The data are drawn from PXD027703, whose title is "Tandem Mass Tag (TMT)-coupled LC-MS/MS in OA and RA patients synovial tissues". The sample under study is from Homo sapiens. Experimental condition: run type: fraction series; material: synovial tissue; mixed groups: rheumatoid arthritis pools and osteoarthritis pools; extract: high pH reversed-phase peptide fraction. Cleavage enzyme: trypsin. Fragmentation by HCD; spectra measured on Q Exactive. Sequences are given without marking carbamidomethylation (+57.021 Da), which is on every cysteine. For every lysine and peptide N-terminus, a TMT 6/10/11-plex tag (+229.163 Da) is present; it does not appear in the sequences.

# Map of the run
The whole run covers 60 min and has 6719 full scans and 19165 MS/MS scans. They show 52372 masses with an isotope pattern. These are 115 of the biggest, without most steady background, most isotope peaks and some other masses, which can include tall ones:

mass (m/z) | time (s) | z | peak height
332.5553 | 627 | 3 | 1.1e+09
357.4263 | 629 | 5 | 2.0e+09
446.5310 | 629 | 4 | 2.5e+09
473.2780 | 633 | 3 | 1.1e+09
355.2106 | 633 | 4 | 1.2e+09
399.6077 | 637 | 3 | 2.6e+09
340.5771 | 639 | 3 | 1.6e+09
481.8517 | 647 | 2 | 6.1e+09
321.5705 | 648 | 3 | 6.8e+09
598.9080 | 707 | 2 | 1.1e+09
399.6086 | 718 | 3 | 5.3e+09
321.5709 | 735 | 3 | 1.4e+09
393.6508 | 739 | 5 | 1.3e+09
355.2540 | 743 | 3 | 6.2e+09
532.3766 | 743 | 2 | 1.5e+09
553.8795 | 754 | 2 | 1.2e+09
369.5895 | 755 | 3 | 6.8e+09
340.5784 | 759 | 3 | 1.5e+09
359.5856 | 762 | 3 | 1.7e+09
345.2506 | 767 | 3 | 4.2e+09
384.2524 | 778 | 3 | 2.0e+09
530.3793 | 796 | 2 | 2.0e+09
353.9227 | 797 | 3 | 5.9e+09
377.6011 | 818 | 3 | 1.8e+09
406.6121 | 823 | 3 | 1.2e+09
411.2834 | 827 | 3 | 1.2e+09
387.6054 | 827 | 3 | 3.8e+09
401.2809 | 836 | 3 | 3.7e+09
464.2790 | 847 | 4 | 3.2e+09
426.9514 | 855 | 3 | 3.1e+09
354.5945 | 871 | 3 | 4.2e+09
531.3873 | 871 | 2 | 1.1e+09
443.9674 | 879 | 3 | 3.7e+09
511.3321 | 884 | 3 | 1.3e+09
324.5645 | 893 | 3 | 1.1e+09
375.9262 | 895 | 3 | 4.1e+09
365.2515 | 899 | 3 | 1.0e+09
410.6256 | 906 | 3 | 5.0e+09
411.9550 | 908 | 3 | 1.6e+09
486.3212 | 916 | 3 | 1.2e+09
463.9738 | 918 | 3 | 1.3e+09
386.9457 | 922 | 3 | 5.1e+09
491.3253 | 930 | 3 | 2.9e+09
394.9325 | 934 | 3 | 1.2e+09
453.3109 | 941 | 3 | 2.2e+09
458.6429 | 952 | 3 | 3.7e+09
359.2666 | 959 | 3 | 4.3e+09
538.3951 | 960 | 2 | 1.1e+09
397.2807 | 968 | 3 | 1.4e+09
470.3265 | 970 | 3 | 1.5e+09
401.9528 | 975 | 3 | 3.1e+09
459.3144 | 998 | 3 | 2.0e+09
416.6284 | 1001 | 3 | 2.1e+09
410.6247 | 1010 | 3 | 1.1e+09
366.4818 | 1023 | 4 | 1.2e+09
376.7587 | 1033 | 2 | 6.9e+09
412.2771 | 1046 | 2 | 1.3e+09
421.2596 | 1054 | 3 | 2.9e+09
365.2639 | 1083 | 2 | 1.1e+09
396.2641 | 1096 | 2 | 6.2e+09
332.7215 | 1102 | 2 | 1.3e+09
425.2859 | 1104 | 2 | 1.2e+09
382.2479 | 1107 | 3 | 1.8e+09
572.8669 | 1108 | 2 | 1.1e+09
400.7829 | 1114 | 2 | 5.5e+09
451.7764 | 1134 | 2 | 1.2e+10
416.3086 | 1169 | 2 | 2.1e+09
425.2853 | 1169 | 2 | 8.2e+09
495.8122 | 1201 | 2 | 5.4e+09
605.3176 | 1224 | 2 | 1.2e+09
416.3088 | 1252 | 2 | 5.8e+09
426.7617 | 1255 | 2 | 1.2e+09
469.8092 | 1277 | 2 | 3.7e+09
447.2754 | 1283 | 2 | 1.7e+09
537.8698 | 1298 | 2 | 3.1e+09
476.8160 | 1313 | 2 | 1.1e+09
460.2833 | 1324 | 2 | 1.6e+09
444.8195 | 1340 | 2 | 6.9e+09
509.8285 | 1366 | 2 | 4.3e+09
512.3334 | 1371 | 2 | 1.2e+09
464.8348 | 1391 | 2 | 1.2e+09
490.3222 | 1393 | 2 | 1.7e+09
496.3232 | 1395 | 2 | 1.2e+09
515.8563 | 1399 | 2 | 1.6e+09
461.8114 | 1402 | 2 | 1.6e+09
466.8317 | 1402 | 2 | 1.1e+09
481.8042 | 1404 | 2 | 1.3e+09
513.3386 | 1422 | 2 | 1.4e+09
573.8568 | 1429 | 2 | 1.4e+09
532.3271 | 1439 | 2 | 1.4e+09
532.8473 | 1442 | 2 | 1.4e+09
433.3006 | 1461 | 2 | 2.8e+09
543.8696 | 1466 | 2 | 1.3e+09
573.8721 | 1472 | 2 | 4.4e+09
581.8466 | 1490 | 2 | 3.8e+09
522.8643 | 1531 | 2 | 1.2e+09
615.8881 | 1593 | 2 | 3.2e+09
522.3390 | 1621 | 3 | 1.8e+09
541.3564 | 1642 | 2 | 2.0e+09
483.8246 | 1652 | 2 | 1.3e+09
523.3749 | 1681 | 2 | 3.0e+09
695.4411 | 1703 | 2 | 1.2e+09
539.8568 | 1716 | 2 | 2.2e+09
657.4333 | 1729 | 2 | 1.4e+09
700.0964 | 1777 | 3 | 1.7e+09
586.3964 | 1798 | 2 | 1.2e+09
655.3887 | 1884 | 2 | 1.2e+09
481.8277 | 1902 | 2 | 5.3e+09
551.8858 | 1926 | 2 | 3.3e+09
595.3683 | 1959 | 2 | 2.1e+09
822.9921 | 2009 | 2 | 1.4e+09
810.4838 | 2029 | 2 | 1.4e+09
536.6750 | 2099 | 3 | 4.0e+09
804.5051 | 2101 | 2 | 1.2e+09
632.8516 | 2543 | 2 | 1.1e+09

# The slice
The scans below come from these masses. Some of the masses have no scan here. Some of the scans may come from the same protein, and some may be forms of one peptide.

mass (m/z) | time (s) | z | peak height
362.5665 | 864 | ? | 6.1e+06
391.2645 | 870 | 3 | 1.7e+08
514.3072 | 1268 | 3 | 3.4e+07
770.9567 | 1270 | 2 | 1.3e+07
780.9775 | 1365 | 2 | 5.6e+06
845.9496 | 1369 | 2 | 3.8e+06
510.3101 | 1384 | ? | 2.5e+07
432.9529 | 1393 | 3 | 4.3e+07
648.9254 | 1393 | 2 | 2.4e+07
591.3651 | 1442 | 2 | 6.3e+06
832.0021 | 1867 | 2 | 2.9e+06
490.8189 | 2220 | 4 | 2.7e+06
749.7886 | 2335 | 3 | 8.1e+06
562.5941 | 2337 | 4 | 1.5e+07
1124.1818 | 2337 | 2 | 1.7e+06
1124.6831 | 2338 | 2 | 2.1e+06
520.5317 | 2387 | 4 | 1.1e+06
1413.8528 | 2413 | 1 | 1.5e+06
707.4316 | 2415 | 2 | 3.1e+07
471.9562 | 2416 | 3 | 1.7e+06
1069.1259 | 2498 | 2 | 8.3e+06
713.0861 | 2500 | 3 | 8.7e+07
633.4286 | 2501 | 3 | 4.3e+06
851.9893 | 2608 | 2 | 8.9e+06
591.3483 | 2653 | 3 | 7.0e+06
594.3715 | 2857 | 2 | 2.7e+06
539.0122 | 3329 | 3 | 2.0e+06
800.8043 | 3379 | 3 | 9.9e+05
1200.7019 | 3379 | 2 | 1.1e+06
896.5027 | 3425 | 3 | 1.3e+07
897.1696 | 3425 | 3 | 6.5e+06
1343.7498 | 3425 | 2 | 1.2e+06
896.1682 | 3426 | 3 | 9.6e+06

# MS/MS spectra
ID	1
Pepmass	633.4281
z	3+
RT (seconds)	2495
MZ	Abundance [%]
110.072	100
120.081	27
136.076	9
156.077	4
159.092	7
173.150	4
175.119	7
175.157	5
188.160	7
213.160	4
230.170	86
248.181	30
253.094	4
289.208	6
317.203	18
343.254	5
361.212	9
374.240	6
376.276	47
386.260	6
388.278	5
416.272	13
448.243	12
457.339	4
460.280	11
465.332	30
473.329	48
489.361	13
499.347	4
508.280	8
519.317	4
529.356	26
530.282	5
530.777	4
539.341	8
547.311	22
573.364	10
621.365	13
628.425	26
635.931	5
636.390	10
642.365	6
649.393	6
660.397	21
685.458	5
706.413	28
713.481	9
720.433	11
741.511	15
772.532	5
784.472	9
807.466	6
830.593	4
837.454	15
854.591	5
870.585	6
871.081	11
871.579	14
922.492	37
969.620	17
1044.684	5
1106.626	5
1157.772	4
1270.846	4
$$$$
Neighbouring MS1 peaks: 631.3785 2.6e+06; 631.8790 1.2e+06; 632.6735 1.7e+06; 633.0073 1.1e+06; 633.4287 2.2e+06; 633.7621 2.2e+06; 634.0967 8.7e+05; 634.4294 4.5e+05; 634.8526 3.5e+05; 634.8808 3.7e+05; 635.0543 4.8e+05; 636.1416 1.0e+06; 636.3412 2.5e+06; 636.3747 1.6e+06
Ranked matches:
  SVLVIIDVKPK, probability 99%
From: 26S proteasome non-ATPase regulatory subunit 7 (PSMD7, P51665)
Annotation: 230.170 (cleaved tag) | 289.208 (a1) | 317.203 (b1) | 376.276 (y1) | 388.278 (a2) | 416.272 (b2) | 465.332 (y4++) | 473.329 (y2) | 529.356 (b3) | 628.425 (b4) | 635.931 (y7++) | 685.458 (y8++) | 713.481 (b9++) | 741.511 (b5) | 830.593 (y3) | 854.591 (b6) | 969.620 (b7) | 1044.684 (y5) | 1157.772 (y6) | 1270.846 (y7)

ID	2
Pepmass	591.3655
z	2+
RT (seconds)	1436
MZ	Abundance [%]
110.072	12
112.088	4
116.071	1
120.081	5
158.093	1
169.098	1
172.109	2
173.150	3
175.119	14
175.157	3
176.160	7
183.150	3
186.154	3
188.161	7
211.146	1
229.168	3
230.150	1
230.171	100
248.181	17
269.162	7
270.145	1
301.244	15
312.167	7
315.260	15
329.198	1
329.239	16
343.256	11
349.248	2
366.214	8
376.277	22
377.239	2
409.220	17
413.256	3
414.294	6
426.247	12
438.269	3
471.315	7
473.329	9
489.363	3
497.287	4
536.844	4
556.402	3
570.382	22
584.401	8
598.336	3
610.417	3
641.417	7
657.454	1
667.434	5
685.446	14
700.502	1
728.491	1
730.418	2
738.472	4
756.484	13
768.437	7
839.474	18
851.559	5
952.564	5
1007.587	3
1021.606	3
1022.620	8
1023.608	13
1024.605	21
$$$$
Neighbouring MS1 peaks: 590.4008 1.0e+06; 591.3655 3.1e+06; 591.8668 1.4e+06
Ranked matches:
  IAGLTAPPGR, probability 99%
From: Succinate--CoA ligase [ADP/GDP-forming] subunit alpha, mitochondrial (SUCLG1, P53597)
Annotation: 112.088 (imm(R-NH3)) | 158.093 (y1-NH3) | 175.119 (y1) | 230.171 (cleaved tag) | 270.145 (TAP internal) | 312.167 (y3-NH3) | 315.260 (a1) | 329.198 (y3) | 343.256 (b1) | 409.220 (y4-NH3) | 414.294 (b2) | 426.247 (y4) | 471.315 (b3) | 497.287 (y5) | 556.402 (a4) | 584.401 (b4) | 598.336 (y6) | 657.454 (a5) | 667.434 (b5-H2O) | 685.446 (b5) | 728.491 (a6) | 738.472 (b6-H2O) | 756.484 (b6) | 768.437 (y8) | 839.474 (y9)

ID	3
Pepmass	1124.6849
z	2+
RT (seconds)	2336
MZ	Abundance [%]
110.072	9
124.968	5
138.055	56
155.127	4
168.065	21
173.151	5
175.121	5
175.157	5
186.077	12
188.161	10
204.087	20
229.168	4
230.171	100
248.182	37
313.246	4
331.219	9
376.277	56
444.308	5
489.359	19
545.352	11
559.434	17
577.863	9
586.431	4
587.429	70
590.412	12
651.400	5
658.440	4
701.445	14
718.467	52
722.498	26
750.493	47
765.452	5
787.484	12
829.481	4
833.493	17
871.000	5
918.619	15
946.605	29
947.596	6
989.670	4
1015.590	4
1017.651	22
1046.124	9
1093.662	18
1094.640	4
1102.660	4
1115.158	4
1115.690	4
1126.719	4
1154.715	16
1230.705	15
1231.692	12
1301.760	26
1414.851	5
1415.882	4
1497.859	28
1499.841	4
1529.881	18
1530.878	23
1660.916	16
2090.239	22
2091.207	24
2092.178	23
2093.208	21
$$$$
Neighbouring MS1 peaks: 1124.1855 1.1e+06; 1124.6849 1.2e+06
Ranked matches:
  KYPVAHFIDQTLK with an M+1 precursor, probability 99%
From: Plasma protease C1 inhibitor (SERPING1, P05155)
Annotation: 110.072 (imm(H)) | 230.171 (cleaved tag) | 376.277 (y1) | 489.359 (y2) | 559.434 (a1) | 577.863 (b6++) | 587.429 (b1) | 590.412 (y3) | 651.400 (b7++) | 701.445 (y4-NH3) | 718.467 (y4) | 722.498 (a2) | 750.493 (b2) | 765.452 (b9++) | 829.481 (b10++) | 833.493 (y5) | 871.000 (b11-H2O++) | 918.619 (a4) | 946.605 (b4) | 1017.651 (b5) | 1093.662 (y7) | 1115.158 (p-H2O++) | 1126.719 (a6) | 1154.715 (b6) | 1230.705 (y8) | 1301.760 (b7) | 1414.851 (b8) | 1497.859 (y11) | 1529.881 (b9) | 1530.878 (b9 isotope) | 1660.916 (y12)

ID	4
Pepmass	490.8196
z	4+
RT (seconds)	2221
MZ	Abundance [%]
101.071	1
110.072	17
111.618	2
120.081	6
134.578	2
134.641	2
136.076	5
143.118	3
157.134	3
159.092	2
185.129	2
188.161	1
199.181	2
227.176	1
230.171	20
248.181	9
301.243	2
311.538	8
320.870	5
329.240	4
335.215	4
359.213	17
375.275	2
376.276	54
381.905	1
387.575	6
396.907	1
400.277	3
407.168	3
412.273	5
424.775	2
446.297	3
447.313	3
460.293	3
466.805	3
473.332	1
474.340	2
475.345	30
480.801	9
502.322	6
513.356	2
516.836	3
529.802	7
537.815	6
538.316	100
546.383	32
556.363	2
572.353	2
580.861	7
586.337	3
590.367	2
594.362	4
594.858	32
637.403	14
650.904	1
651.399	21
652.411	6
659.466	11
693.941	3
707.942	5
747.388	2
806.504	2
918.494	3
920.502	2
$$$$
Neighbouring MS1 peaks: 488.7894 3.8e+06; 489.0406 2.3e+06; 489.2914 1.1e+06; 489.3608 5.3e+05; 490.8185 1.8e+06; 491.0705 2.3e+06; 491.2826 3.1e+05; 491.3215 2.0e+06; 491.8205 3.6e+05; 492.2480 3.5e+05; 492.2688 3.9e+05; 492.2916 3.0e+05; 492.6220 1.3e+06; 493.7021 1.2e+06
Ranked matches:
  VALRPGHDLLLAVK, probability 99%
From: Exocyst complex component 1 (EXOC1, Q9NV70)
Annotation: 110.072 (imm(H)) | 157.134 (AL-CO internal) | 185.129 (AL internal) | 199.181 (LL-CO internal) | 227.176 (LL internal) | 230.171 (cleaved tag) | 301.243 (a1) | 320.870 (b7+++) | 329.240 (b1) | 359.213 (b8+++) | 376.276 (y1) | 396.907 (b9+++) | 400.277 (b2) | 407.168 (PGHD internal) | 412.273 (b6++) | 475.345 (y2) | 480.801 (b7++) | 513.356 (b3) | 529.802 (b8-NH3++) | 538.316 (b8++) | 546.383 (y3) | 594.858 (b9++) | 637.403 (y10-H2O++) | 651.399 (b10++) | 659.466 (y4) | 707.942 (b11++) | 806.504 (b6-NH3)

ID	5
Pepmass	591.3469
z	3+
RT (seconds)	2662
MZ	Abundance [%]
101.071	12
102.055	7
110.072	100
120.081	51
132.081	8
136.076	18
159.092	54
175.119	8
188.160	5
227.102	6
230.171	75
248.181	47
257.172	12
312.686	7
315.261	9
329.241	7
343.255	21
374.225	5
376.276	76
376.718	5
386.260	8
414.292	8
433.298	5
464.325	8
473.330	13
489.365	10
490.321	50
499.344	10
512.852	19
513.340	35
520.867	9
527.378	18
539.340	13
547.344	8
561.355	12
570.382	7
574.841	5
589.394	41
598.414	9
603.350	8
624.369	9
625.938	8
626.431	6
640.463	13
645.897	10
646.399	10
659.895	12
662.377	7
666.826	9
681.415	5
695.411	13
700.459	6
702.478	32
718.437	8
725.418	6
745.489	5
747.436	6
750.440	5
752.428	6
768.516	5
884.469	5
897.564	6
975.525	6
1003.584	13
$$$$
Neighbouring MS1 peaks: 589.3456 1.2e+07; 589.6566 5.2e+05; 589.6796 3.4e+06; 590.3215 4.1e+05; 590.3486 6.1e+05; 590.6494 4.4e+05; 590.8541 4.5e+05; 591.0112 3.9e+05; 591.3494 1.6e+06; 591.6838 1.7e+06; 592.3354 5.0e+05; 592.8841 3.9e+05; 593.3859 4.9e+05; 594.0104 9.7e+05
Ranked matches:
  LFVLWDQQHK, probability 99%
From: Plasma protease C1 inhibitor (SERPING1, P05155)
Annotation: 101.071 (imm(Q)) | 110.072 (imm(H)) | 120.081 (imm(F)) | 159.092 (imm(W)) | 230.171 (cleaved tag) | 257.172 (y2++) | 312.686 (y3-NH3++) | 315.261 (a1) | 343.255 (b1) | 376.276 (y1) | 376.718 (y4-NH3++) | 490.321 (b2) | 513.340 (y2) | 589.394 (b3) | 624.369 (y3-NH3) | 702.478 (b4) | 752.428 (y4-NH3) | 1003.584 (b6)

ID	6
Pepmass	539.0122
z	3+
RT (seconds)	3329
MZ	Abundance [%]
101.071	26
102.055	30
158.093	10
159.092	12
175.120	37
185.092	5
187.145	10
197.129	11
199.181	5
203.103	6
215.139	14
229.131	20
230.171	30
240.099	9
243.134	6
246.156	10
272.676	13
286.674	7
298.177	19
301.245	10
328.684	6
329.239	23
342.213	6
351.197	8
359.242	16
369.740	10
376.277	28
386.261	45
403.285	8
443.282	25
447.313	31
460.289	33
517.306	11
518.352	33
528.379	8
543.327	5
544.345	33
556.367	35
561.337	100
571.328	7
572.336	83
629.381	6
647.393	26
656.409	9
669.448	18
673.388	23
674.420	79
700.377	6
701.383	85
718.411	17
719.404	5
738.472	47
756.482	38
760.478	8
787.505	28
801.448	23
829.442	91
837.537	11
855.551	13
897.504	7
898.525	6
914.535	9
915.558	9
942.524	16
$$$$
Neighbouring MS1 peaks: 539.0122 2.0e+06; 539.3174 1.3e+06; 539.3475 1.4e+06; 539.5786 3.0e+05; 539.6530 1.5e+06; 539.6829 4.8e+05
Ranked matches:
  VNLLSVLEAAK, probability 99%
From: Peroxiredoxin-like 2A (PRXL2A, Q9BRX8)
Annotation: 102.055 (imm(E)) | 230.171 (cleaved tag) | 301.245 (a1) | 329.239 (b1) | 376.277 (y1) | 443.282 (b2) | 447.313 (y2) | 518.352 (y3) | 556.367 (b3) | 629.381 (y4-H2O) | 647.393 (y4) | 669.448 (b4) | 738.472 (b5-H2O) | 756.482 (b5) | 760.478 (y5) | 837.537 (b6-H2O) | 855.551 (b6)

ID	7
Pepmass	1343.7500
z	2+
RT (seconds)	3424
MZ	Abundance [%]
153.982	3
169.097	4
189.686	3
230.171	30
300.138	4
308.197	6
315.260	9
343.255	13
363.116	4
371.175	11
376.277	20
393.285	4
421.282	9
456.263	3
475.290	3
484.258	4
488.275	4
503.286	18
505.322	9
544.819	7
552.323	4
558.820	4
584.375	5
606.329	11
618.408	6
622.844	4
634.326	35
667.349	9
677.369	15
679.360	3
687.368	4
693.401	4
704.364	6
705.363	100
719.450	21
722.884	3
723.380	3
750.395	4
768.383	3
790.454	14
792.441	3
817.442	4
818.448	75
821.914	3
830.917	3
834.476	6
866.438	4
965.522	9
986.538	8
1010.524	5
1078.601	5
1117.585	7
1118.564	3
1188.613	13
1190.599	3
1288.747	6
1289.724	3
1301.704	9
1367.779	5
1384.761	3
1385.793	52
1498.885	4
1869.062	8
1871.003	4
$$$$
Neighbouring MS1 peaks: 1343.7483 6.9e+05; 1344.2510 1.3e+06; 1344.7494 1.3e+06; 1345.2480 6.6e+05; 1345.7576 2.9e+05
Ranked matches:
  ICMAIPAMAIPPLIMDTLEK, probability 99%
From: Sideroflexin-3 (SFXN3, Q9BWM7)
Annotation: 169.097 (PA internal) | 230.171 (cleaved tag) | 300.138 (PAM internal) | 308.197 (IPP internal) | 315.260 (a1) | 343.255 (b1) | 363.116 (CMA internal) | 371.175 (PAMA internal) | 376.277 (y1) | 421.282 (IPPL internal) | 475.290 (a2) | 484.258 (PAMAI internal) | 503.286 (b2) | 505.322 (y2) | 552.323 (PPLIM internal) | 606.329 (a3) | 618.408 (y3) | 634.326 (b3) | 667.349 (PPLIMD internal) | 677.369 (a4) | 693.401 (y10++) | 705.363 (b4) | 719.450 (y4) | 790.454 (a5) | 817.442 (y5-NH3) | 818.448 (b5) | 834.476 (y5) | 965.522 (y6) | 986.538 (b7) | 1078.601 (y7) | 1117.585 (b8) | 1188.613 (b9) | 1288.747 (y9) | 1301.704 (b10) | 1367.779 (y10-H2O) | 1385.793 (y10) | 1498.885 (y11) | 1869.062 (y15)

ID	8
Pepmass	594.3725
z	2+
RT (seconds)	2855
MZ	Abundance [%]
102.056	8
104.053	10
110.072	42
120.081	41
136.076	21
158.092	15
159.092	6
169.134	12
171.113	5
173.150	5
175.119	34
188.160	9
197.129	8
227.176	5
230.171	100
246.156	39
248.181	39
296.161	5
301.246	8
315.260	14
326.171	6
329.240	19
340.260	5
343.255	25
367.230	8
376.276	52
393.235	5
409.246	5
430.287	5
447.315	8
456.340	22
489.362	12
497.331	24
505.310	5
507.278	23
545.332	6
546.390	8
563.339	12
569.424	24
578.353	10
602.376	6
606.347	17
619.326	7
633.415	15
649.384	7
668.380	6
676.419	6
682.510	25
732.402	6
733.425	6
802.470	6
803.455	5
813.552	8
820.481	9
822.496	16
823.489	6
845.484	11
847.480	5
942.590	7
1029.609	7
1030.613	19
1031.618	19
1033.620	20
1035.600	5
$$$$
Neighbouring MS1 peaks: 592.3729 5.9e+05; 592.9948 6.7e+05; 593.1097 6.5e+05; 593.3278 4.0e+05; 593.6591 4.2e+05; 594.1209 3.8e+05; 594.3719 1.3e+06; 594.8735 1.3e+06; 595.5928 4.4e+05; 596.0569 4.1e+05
Ranked matches:
  LLILMEAR, probability 99%
From: Isoleucine--tRNA ligase, cytoplasmic (IARS1, P41252)
Annotation: 102.056 (imm(E)) | 104.053 (imm(M)) | 158.092 (y1-NH3) | 175.119 (y1) | 230.171 (cleaved tag) | 246.156 (y2) | 315.260 (a1) | 340.260 (LIL internal) | 343.255 (b1) | 456.340 (b2) | 569.424 (b3) | 619.326 (y5) | 682.510 (b4) | 732.402 (y6) | 813.552 (b5) | 942.590 (b6)

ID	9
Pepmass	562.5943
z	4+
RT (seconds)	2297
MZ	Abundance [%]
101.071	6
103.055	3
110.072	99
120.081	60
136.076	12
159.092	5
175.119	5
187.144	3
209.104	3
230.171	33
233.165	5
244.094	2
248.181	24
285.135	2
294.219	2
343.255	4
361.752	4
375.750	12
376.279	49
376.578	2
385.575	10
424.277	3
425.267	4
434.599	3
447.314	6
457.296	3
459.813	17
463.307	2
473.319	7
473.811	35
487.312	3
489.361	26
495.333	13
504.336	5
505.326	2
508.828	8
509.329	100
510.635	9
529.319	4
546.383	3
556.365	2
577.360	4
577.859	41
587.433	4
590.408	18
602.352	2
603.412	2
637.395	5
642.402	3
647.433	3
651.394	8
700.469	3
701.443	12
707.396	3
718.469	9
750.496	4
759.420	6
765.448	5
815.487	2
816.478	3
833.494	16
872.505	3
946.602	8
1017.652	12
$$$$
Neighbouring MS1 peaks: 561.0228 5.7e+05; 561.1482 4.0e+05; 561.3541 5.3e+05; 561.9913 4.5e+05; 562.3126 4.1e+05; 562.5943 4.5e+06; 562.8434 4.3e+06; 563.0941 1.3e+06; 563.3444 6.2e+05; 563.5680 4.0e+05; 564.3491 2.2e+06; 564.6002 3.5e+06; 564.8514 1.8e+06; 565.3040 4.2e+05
Ranked matches:
  KYPVAHFIDQTLK, probability 99%
From: Plasma protease C1 inhibitor (SERPING1, P05155)
Annotation: 101.071 (imm(Q)) | 110.072 (imm(H)) | 120.081 (imm(F)) | 136.076 (imm(Y)) | 209.104 (AH internal) | 230.171 (cleaved tag) | 244.094 (DQ internal) | 285.135 (HF internal) | 294.219 (b1++) | 375.750 (b2++) | 376.279 (y1) | 385.575 (b6+++) | 424.277 (b3++) | 434.599 (b7+++) | 473.811 (b4++) | 489.361 (y2) | 509.329 (b5++) | 510.635 (b9+++) | 577.859 (b6++) | 587.433 (b1) | 590.408 (y3) | 651.394 (b7++) | 701.443 (y4-NH3) | 718.469 (y4) | 750.496 (b2) | 765.448 (b9++) | 815.487 (y5-H2O) | 833.494 (y5) | 1017.652 (b5)

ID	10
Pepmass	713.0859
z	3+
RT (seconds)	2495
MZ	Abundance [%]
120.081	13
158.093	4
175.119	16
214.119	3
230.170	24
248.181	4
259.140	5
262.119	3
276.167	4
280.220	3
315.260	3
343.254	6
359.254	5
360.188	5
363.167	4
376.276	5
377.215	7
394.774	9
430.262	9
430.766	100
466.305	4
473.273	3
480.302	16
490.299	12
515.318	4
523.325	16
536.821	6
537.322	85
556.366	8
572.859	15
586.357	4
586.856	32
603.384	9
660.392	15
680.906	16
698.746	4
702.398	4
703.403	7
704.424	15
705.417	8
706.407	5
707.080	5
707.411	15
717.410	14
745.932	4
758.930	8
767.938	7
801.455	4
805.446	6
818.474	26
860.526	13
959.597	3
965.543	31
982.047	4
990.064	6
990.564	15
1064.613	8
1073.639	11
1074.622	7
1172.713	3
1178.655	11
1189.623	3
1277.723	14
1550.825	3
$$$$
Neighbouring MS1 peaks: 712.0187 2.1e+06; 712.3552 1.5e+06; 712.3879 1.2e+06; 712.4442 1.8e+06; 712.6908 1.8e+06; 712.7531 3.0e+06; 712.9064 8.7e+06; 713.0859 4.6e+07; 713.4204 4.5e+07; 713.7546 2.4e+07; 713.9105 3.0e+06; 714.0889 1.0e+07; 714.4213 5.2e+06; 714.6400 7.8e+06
Ranked matches:
  KGTDVNVFNTILTTR, probability 99%
From: Annexin A1 (ANXA1, P04083)
Annotation: 120.081 (imm(F)) | 158.093 (y1-NH3) | 175.119 (y1) | 214.119 (VN internal) | 230.170 (cleaved tag) | 259.140 (y2-NH3) | 262.119 (FN internal) | 276.167 (y2) | 360.188 (y3-NH3) | 363.167 (FNT internal) | 377.215 (y3) | 430.766 (b4++) | 473.273 (y4-NH3) | 480.302 (b5++) | 490.299 (y4) | 537.322 (b6++) | 586.357 (y5-NH3) | 586.856 (b7++) | 603.384 (y5) | 660.392 (b8++) | 704.424 (y6) | 707.080 (p-H2O+++) | 707.411 (p-NH3+++) | 717.410 (b9++) | 758.930 (b10-H2O++) | 767.938 (b10++) | 801.455 (y7-NH3) | 818.474 (y7) | 860.526 (b4) | 959.597 (b5) | 965.543 (y8) | 1064.613 (y9) | 1073.639 (b6) | 1172.713 (b7) | 1178.655 (y10) | 1277.723 (y11) | 1550.825 (y14)

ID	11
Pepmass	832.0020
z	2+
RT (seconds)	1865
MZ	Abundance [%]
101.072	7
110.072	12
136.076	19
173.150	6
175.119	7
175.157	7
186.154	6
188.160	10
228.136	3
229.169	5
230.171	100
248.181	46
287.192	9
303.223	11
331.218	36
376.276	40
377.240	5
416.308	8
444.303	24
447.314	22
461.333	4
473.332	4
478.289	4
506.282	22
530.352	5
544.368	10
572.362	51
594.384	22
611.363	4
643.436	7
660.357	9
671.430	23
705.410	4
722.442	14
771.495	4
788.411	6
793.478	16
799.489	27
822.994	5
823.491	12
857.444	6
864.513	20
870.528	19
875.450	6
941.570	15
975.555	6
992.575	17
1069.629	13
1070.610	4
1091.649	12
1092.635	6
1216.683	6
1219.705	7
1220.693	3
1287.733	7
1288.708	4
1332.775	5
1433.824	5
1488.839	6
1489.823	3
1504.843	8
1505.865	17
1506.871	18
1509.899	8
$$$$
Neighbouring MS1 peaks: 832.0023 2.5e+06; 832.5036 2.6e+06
Ranked matches:
  TLQVQAAQFAK, probability 99%
From: Biogenesis of lysosome-related organelles complex 1 subunit 1 (BLOC1S1, P78537)
Annotation: 101.072 (imm(Q)) | 228.136 (QV internal) | 230.171 (cleaved tag) | 303.223 (a1) | 331.218 (b1) | 376.276 (y1) | 416.308 (a2) | 444.303 (b2) | 447.314 (y2) | 544.368 (a3) | 572.362 (b3) | 594.384 (y3) | 643.436 (a4) | 671.430 (b4) | 705.410 (y4-NH3) | 722.442 (y4) | 771.495 (a5) | 793.478 (y5) | 799.489 (b5) | 822.994 (p-H2O++) | 823.491 (p-NH3++) | 864.513 (y6) | 870.528 (b6) | 941.570 (b7) | 975.555 (y7-NH3) | 992.575 (y7) | 1069.629 (b8) | 1091.649 (y8) | 1216.683 (b9) | 1219.705 (y9) | 1287.733 (b10) | 1332.775 (y10)

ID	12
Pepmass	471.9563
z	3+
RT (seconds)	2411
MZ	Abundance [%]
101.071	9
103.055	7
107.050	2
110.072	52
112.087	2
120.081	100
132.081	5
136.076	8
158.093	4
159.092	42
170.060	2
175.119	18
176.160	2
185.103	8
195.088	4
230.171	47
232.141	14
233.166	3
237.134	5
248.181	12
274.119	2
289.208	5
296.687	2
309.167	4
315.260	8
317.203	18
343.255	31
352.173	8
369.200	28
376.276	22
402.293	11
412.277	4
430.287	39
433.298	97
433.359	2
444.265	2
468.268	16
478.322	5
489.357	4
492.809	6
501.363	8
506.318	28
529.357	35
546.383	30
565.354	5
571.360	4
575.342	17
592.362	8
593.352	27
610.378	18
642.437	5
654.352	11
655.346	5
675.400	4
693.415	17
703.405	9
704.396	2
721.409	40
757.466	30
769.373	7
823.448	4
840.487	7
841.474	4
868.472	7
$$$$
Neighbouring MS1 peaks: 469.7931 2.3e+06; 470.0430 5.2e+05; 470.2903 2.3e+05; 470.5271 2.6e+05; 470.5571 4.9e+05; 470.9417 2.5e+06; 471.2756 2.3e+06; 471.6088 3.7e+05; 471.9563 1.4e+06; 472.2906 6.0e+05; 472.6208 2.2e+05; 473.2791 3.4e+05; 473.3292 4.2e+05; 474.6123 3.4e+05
Ranked matches:
  LYSQFLGK, probability 99%
From: Glutathione S-transferase Mu 2 (GSTM2, P28161)
Annotation: 101.071 (imm(Q)) | 120.081 (imm(F)) | 136.076 (imm(Y)) | 230.171 (cleaved tag) | 315.260 (a1) | 343.255 (b1) | 376.276 (y1) | 433.298 (y2) | 478.322 (a2) | 506.318 (b2) | 529.357 (y3-NH3) | 546.383 (y3) | 565.354 (a3) | 575.342 (b3-H2O) | 593.352 (b3) | 693.415 (a4) | 703.405 (b4-H2O) | 721.409 (b4) | 840.487 (a5) | 868.472 (b5)

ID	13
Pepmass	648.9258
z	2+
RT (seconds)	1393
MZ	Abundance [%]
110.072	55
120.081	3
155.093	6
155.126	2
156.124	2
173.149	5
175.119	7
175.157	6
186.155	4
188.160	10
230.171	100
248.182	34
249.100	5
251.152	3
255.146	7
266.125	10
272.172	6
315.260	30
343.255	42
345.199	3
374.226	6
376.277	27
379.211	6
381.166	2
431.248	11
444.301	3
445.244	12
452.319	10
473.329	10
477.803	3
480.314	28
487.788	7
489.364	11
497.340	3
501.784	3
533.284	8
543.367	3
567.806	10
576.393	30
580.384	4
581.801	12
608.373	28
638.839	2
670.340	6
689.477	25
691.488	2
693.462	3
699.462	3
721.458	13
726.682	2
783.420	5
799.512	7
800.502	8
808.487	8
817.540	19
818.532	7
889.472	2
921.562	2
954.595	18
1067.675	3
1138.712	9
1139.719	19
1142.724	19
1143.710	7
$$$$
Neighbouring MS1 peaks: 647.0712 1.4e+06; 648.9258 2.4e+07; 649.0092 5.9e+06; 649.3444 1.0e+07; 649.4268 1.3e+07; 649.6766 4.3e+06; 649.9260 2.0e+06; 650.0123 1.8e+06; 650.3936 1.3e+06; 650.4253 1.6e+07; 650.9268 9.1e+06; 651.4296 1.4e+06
Ranked matches:
  LHQLSLK, probability 95%
From: EMILIN-1 (EMILIN1, Q9Y6C2) (or a close relative)
Annotation: 110.072 (imm(H)) | 230.171 (cleaved tag) | 266.125 (HQ internal) | 315.260 (a1) | 343.255 (b1) | 376.277 (y1) | 379.211 (HQL internal) | 452.319 (a2) | 477.803 (y6++) | 480.314 (b2) | 489.364 (y2) | 576.393 (y3) | 608.373 (b3) | 689.477 (y4) | 693.462 (a4) | 721.458 (b4) | 800.502 (y5-NH3) | 808.487 (b5) | 817.540 (y5) | 954.595 (y6)

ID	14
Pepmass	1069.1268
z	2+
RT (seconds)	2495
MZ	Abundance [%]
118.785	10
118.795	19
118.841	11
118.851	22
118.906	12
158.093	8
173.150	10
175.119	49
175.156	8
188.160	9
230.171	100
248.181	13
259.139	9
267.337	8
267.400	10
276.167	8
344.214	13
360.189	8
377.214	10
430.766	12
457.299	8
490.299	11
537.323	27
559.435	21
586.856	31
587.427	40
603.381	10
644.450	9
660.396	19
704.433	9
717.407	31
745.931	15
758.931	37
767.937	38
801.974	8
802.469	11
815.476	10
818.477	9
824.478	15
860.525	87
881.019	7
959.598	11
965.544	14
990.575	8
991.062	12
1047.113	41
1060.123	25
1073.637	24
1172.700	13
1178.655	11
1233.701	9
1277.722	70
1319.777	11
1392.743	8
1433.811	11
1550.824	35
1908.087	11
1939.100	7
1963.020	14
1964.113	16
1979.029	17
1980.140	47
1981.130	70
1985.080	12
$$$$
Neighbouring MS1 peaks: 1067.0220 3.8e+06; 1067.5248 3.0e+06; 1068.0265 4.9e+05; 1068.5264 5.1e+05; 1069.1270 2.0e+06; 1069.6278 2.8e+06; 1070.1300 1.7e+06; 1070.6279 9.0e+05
The same neutral mass as scan 10, in a different charge state and at about the same time. Recurring here: that scan's y4, y5, y6, y7, y8, y10, y11 and y14.
Ranked matches:
  KGTDVNVFNTILTTR, probability 99%
From: Annexin A1 (ANXA1, P04083)
Annotation: 158.093 (y1-NH3) | 175.119 (y1) | 230.171 (cleaved tag) | 259.139 (y2-NH3) | 276.167 (y2) | 360.189 (y3-NH3) | 377.214 (y3) | 490.299 (y4) | 559.435 (a1) | 586.856 (b7++) | 587.427 (b1) | 603.381 (y5) | 644.450 (b2) | 660.396 (b8++) | 704.433 (y6) | 717.407 (b9++) | 758.931 (b10-H2O++) | 767.937 (b10++) | 815.476 (b11-H2O++) | 818.477 (y7) | 824.478 (b11++) | 860.525 (b4) | 881.019 (b12++) | 959.598 (b5) | 965.544 (y8) | 1060.123 (p-H2O++) | 1073.637 (b6) | 1172.700 (b7) | 1178.655 (y10) | 1277.722 (y11) | 1319.777 (b8) | 1392.743 (y12) | 1433.811 (b9) | 1550.824 (y14)

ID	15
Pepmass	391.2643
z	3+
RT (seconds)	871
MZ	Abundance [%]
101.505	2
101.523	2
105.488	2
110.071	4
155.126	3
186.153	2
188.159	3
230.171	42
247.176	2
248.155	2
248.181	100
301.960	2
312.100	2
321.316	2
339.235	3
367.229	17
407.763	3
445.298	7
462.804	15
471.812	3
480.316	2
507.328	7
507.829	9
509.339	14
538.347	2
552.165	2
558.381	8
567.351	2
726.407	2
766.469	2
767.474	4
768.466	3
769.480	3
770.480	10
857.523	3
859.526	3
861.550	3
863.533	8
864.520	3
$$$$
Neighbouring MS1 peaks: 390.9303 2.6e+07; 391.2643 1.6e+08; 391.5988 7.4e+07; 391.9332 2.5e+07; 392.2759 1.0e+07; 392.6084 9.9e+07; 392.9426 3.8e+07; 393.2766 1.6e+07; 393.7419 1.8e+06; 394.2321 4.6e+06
Ranked matches: no reliable match

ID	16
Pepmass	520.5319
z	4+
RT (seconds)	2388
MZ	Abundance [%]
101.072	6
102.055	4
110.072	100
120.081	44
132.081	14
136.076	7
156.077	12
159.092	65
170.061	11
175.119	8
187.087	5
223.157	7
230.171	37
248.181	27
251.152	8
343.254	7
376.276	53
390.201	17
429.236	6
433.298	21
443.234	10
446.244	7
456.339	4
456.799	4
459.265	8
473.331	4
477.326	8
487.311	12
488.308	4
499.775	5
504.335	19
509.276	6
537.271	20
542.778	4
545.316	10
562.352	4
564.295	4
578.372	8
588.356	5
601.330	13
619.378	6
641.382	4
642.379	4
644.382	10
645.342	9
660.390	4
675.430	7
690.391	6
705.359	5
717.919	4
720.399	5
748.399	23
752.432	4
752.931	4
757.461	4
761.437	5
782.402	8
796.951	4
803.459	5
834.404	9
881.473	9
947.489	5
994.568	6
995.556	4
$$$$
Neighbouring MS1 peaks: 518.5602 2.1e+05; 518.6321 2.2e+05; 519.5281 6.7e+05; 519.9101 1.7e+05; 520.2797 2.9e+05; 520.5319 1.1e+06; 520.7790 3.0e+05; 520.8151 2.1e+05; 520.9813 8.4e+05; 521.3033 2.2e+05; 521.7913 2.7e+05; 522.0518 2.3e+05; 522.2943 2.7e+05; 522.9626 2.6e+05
Ranked matches: unassigned

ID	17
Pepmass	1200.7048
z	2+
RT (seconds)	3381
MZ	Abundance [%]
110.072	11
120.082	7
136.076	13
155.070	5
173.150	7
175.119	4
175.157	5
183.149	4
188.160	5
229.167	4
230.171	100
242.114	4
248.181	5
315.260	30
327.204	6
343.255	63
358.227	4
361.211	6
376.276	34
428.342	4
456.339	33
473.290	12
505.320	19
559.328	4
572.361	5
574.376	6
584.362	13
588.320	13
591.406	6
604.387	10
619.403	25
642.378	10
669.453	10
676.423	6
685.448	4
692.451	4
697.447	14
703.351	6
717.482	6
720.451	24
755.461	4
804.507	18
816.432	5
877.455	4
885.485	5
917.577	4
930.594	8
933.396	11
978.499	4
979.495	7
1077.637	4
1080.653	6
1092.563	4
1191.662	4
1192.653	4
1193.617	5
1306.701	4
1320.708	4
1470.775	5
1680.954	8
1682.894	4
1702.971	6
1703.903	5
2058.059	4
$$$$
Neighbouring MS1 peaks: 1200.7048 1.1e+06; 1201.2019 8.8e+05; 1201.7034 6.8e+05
Ranked matches:
  LIYTPIFNEYISLVEK, probability 90%
From: ADP-ribosylation factor-like protein 2-binding protein (ARL2BP, Q9Y2Y0)
Annotation: 120.082 (imm(F)) | 136.076 (imm(Y)) | 230.171 (cleaved tag) | 315.260 (a1) | 343.255 (b1) | 376.276 (y1) | 428.342 (a2) | 456.339 (b2) | 505.320 (y2) | 591.406 (a3) | 604.387 (y3) | 619.403 (b3) | 692.451 (a4) | 717.482 (y4) | 720.451 (b4) | 804.507 (y5) | 917.577 (y6) | 930.594 (b6) | 1080.653 (y7) | 1192.653 (y8-NH3) | 1306.701 (y9-NH3) | 1680.954 (y12)

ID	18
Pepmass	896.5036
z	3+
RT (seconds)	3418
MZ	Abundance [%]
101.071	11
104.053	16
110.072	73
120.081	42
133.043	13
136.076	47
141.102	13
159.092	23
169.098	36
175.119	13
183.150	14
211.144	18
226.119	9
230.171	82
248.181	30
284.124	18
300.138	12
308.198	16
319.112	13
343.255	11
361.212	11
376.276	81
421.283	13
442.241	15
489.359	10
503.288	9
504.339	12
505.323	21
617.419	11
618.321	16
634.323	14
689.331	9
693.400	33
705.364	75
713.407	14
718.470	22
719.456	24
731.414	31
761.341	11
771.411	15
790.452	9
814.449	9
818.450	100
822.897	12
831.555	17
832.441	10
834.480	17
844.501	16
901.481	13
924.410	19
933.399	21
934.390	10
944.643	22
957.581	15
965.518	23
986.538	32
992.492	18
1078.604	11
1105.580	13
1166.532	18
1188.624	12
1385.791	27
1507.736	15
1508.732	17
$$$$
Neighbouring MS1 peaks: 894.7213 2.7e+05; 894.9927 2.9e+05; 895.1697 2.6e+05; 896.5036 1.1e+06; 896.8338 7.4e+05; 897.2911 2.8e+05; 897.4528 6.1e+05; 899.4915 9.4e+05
Ranked matches:
  ICMAIPAMAIPPLIMDTLEK with an M+1 precursor, probability 99%
From: Sideroflexin-3 (SFXN3, Q9BWM7)
Annotation: 104.053 (imm(M)) | 133.043 (imm(C(cam))) | 230.171 (cleaved tag) | 300.138 (PAM internal) | 308.198 (IPP internal) | 343.255 (b1) | 376.276 (y1) | 421.283 (IPPL internal) | 503.288 (b2) | 505.323 (y2) | 634.323 (b3) | 693.400 (y10++) | 705.364 (b4) | 719.456 (y4) | 790.452 (a5) | 818.450 (b5) | 834.480 (y5) | 965.518 (y6) | 986.538 (b7) | 1078.604 (y7) | 1188.624 (b9) | 1385.791 (y10)

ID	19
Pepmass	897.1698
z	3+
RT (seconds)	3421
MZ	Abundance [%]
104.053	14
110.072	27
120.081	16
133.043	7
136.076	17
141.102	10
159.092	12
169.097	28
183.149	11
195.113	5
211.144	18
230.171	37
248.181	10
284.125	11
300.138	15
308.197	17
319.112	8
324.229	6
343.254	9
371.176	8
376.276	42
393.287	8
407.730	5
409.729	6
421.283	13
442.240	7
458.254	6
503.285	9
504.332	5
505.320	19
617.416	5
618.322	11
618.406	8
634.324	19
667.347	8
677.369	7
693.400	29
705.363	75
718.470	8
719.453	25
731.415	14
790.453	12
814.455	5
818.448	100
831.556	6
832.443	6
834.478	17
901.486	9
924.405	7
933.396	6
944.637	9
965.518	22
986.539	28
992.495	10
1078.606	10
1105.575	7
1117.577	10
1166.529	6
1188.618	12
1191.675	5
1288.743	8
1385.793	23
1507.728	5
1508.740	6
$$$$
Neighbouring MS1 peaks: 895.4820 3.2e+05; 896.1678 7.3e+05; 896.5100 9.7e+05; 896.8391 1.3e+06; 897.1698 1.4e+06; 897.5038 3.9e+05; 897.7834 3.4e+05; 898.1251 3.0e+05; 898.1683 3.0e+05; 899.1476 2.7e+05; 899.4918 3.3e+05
Ranked matches:
  ICMAIPAMAIPPLIMDTLEK with an M+3 precursor, probability 99%
From: Sideroflexin-3 (SFXN3, Q9BWM7)
Annotation: 104.053 (imm(M)) | 133.043 (imm(C(cam))) | 141.102 (PA-CO internal) | 169.097 (PA internal) | 183.149 (IP-CO internal) | 195.113 (PP internal) | 211.144 (IP internal) | 230.171 (cleaved tag) | 300.138 (PAM internal) | 308.197 (IPP internal) | 324.229 (PLI internal) | 343.254 (b1) | 371.176 (PAMA internal) | 376.276 (y1) | 421.283 (IPPL internal) | 503.285 (b2) | 505.320 (y2) | 618.406 (y3) | 634.324 (b3) | 667.347 (PPLIMD internal) | 677.369 (a4) | 693.400 (y10++) | 705.363 (b4) | 719.453 (y4) | 790.453 (a5) | 818.448 (b5) | 834.478 (y5) | 965.518 (y6) | 986.539 (b7) | 1078.606 (y7) | 1117.577 (b8) | 1188.618 (b9) | 1288.743 (y9) | 1385.793 (y10)

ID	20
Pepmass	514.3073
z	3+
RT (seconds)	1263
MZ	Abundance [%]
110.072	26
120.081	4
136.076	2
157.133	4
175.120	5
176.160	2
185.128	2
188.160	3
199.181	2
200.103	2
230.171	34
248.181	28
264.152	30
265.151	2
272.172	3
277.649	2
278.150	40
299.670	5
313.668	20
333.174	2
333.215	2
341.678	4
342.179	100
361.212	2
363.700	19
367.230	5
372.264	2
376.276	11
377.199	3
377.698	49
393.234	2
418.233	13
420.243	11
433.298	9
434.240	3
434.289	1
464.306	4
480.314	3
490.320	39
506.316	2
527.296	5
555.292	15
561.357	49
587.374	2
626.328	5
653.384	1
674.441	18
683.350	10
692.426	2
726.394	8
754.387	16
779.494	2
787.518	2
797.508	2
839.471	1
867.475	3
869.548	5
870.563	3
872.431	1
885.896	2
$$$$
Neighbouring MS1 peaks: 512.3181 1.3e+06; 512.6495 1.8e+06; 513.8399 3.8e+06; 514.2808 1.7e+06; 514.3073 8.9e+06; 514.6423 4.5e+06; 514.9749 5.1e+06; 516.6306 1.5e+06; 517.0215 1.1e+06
Ranked matches:
  MGHAGAIIAGGK, probability 99%
From: Succinate--CoA ligase [ADP/GDP-forming] subunit alpha, mitochondrial (SUCLG1, P53597)
Annotation: 110.072 (imm(H)) | 157.133 (AI-CO internal) | 185.128 (AI internal) | 200.103 (AGA internal) | 230.171 (cleaved tag) | 278.150 (b3++) | 313.668 (b4++) | 333.174 (b5-H2O++) | 333.215 (a1) | 342.179 (b5++) | 361.212 (b1) | 376.276 (y1) | 377.698 (b6++) | 418.233 (b2) | 433.298 (y2) | 434.240 (b7++) | 490.320 (y3) | 527.296 (a3) | 555.292 (b3) | 561.357 (y4) | 626.328 (b4) | 674.441 (y5) | 683.350 (b5) | 726.394 (a6) | 754.387 (b6) | 787.518 (y6) | 839.471 (a7) | 867.475 (b7)

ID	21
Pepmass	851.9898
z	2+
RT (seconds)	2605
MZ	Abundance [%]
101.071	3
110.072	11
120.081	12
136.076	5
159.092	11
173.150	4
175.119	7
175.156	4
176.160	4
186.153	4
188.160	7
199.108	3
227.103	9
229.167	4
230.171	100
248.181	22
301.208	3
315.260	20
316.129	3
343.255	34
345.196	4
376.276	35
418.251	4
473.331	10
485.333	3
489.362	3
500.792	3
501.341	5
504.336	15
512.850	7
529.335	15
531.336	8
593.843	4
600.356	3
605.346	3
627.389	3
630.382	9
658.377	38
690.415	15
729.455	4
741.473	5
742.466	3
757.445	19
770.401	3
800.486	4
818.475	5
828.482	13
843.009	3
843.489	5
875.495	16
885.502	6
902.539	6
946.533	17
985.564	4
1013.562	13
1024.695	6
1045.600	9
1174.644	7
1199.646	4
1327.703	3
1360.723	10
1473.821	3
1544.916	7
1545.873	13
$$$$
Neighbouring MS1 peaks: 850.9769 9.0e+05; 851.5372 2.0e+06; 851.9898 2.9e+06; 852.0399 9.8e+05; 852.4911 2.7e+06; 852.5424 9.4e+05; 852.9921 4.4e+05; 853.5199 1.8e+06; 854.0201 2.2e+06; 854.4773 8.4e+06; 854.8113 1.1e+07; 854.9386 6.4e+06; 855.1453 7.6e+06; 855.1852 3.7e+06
Ranked matches:
  LWEVAGQWQK, probability 99%
From: Protein phosphatase 1F (PPM1F, P49593)
Annotation: 101.071 (imm(Q)) | 159.092 (imm(W)) | 230.171 (cleaved tag) | 315.260 (a1) | 316.129 (WE internal) | 343.255 (b1) | 376.276 (y1) | 501.341 (a2) | 504.336 (y2) | 529.335 (b2) | 630.382 (a3) | 658.377 (b3) | 690.415 (y3) | 729.455 (a4) | 757.445 (b4) | 800.486 (a5) | 818.475 (y4) | 828.482 (b5) | 875.495 (y5) | 885.502 (b6) | 946.533 (y6) | 985.564 (a7) | 1013.562 (b7) | 1045.600 (y7) | 1174.644 (y8) | 1199.646 (b8) | 1327.703 (b9) | 1360.723 (y9)

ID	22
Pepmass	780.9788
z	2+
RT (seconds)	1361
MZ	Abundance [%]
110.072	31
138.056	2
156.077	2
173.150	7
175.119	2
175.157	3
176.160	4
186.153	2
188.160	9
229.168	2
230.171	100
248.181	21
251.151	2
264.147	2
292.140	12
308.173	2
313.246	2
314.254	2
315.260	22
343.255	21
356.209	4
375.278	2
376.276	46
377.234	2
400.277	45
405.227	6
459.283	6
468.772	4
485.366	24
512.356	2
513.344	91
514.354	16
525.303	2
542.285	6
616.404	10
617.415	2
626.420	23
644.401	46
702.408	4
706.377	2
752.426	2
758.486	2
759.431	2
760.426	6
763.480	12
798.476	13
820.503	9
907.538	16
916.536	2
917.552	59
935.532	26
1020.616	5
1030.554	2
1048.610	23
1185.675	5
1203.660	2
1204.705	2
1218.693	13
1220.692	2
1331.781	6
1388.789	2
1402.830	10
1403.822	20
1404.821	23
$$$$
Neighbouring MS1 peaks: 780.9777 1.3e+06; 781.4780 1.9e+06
Ranked matches:
  IGIMPGHIHK, probability 99%
From: Succinate--CoA ligase [ADP/GDP-forming] subunit alpha, mitochondrial (SUCLG1, P53597)
Annotation: 110.072 (imm(H)) | 230.171 (cleaved tag) | 251.151 (HI internal) | 292.140 (PGH internal) | 308.173 (GHI internal) | 315.260 (a1) | 343.255 (b1) | 376.276 (y1) | 400.277 (b2) | 405.227 (PGHI internal) | 459.283 (y6++) | 485.366 (a3) | 542.285 (PGHIH internal) | 616.404 (a4) | 626.420 (y3) | 644.401 (b4) | 763.480 (y4) | 798.476 (b6) | 820.503 (y5) | 907.538 (a7) | 917.552 (y6) | 935.532 (b7) | 1048.610 (b8) | 1185.675 (b9) | 1218.693 (y9)

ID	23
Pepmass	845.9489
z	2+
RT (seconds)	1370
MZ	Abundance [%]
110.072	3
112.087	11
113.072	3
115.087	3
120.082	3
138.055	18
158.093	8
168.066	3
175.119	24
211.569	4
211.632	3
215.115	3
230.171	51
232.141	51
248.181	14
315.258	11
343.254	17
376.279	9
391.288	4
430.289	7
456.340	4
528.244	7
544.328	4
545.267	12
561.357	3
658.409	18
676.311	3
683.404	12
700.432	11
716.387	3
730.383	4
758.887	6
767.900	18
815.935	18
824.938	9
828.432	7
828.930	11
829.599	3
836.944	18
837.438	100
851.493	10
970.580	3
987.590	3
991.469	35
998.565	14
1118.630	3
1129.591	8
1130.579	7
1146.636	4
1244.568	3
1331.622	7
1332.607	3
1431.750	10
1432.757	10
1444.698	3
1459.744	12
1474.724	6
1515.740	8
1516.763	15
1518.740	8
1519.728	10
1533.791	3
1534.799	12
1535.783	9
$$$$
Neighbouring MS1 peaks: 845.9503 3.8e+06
Ranked matches:
  LSNRPAFMPSEGR, probability 99%
From: Alpha-actinin-1 (ACTN1, P12814)
Annotation: 112.087 (imm(R-NH3)) | 120.082 (imm(F)) | 158.093 (y1-NH3) | 175.119 (y1) | 215.115 (y2-NH3) | 230.171 (cleaved tag) | 232.141 (y2) | 315.258 (a1) | 343.254 (b1) | 430.289 (b2) | 528.244 (y5-NH3) | 544.328 (b3) | 545.267 (y5) | 676.311 (y6) | 683.404 (b4-NH3) | 700.432 (b4) | 730.383 (b11++) | 758.887 (b12++) | 836.944 (p-H2O++) | 837.438 (p-NH3++) | 851.493 (b6-NH3) | 991.469 (y9) | 998.565 (b7-NH3) | 1118.630 (a8) | 1129.591 (b8-NH3) | 1146.636 (b8) | 1244.568 (y11-NH3) | 1331.622 (y12-NH3) | 1459.744 (b11) | 1516.763 (b12)

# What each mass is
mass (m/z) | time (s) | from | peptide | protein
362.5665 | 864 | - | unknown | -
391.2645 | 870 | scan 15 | unknown | -
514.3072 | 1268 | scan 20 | MGHAGAIIAGGK | SUCLG1
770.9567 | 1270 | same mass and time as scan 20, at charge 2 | MGHAGAIIAGGK | SUCLG1
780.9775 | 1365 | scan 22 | IGIMPGHIHK | SUCLG1
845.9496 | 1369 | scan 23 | LSNRPAFMPSEGR | ACTN1
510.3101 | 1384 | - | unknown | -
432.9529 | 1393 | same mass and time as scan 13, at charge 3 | LHQLSLK | EMILIN1 (or a close relative)
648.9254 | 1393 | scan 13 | LHQLSLK | EMILIN1 (or a close relative)
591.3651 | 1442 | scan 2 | IAGLTAPPGR | SUCLG1
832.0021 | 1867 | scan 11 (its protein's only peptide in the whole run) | TLQVQAAQFAK | BLOC1S1 (rests on one peptide)
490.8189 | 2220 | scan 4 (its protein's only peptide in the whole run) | VALRPGHDLLLAVK | EXOC1 (rests on one peptide)
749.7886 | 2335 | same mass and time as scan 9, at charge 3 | KYPVAHFIDQTLK | SERPING1
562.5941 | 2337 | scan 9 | KYPVAHFIDQTLK | SERPING1
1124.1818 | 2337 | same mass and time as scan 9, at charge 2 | KYPVAHFIDQTLK | SERPING1
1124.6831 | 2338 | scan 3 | KYPVAHFIDQTLK with an M+1 precursor | SERPING1
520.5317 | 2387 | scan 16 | unknown | -
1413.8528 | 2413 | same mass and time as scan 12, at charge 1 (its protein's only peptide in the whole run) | LYSQFLGK | GSTM2 (rests on one peptide)
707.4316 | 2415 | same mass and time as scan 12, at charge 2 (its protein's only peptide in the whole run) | LYSQFLGK | GSTM2 (rests on one peptide)
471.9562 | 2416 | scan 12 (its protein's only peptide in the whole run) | LYSQFLGK | GSTM2 (rests on one peptide)
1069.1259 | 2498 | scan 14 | KGTDVNVFNTILTTR | ANXA1
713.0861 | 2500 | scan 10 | KGTDVNVFNTILTTR | ANXA1
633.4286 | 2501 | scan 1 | SVLVIIDVKPK | PSMD7
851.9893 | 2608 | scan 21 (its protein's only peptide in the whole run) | LWEVAGQWQK | PPM1F (rests on one peptide)
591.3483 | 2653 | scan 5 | LFVLWDQQHK | SERPING1
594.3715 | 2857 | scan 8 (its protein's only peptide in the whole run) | LLILMEAR | IARS1 (rests on one peptide)
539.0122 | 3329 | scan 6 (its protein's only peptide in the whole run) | VNLLSVLEAAK | PRXL2A (rests on one peptide)
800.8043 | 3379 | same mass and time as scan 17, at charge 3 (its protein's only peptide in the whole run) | LIYTPIFNEYISLVEK | ARL2BP (rests on one peptide)
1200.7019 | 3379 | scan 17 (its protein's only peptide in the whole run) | LIYTPIFNEYISLVEK | ARL2BP (rests on one peptide)
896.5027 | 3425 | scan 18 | ICMAIPAMAIPPLIMDTLEK with an M+1 precursor | SFXN3
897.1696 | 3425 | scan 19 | ICMAIPAMAIPPLIMDTLEK with an M+3 precursor | SFXN3
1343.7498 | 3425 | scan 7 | ICMAIPAMAIPPLIMDTLEK | SFXN3
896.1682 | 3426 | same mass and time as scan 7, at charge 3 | ICMAIPAMAIPPLIMDTLEK | SFXN3

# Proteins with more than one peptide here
- Scans 2, 20 and 22: 3 peptides of Succinate--CoA ligase [ADP/GDP-forming] subunit alpha, mitochondrial (SUCLG1, P53597). These scans cover residues 183-192, 286-295 and 297-308 of its 346 residues.
- Scans 3, 5 and 9: 2 peptides of Plasma protease C1 inhibitor (SERPING1, P05155). These scans cover residues 329-341 and 478-487 of its 500 residues.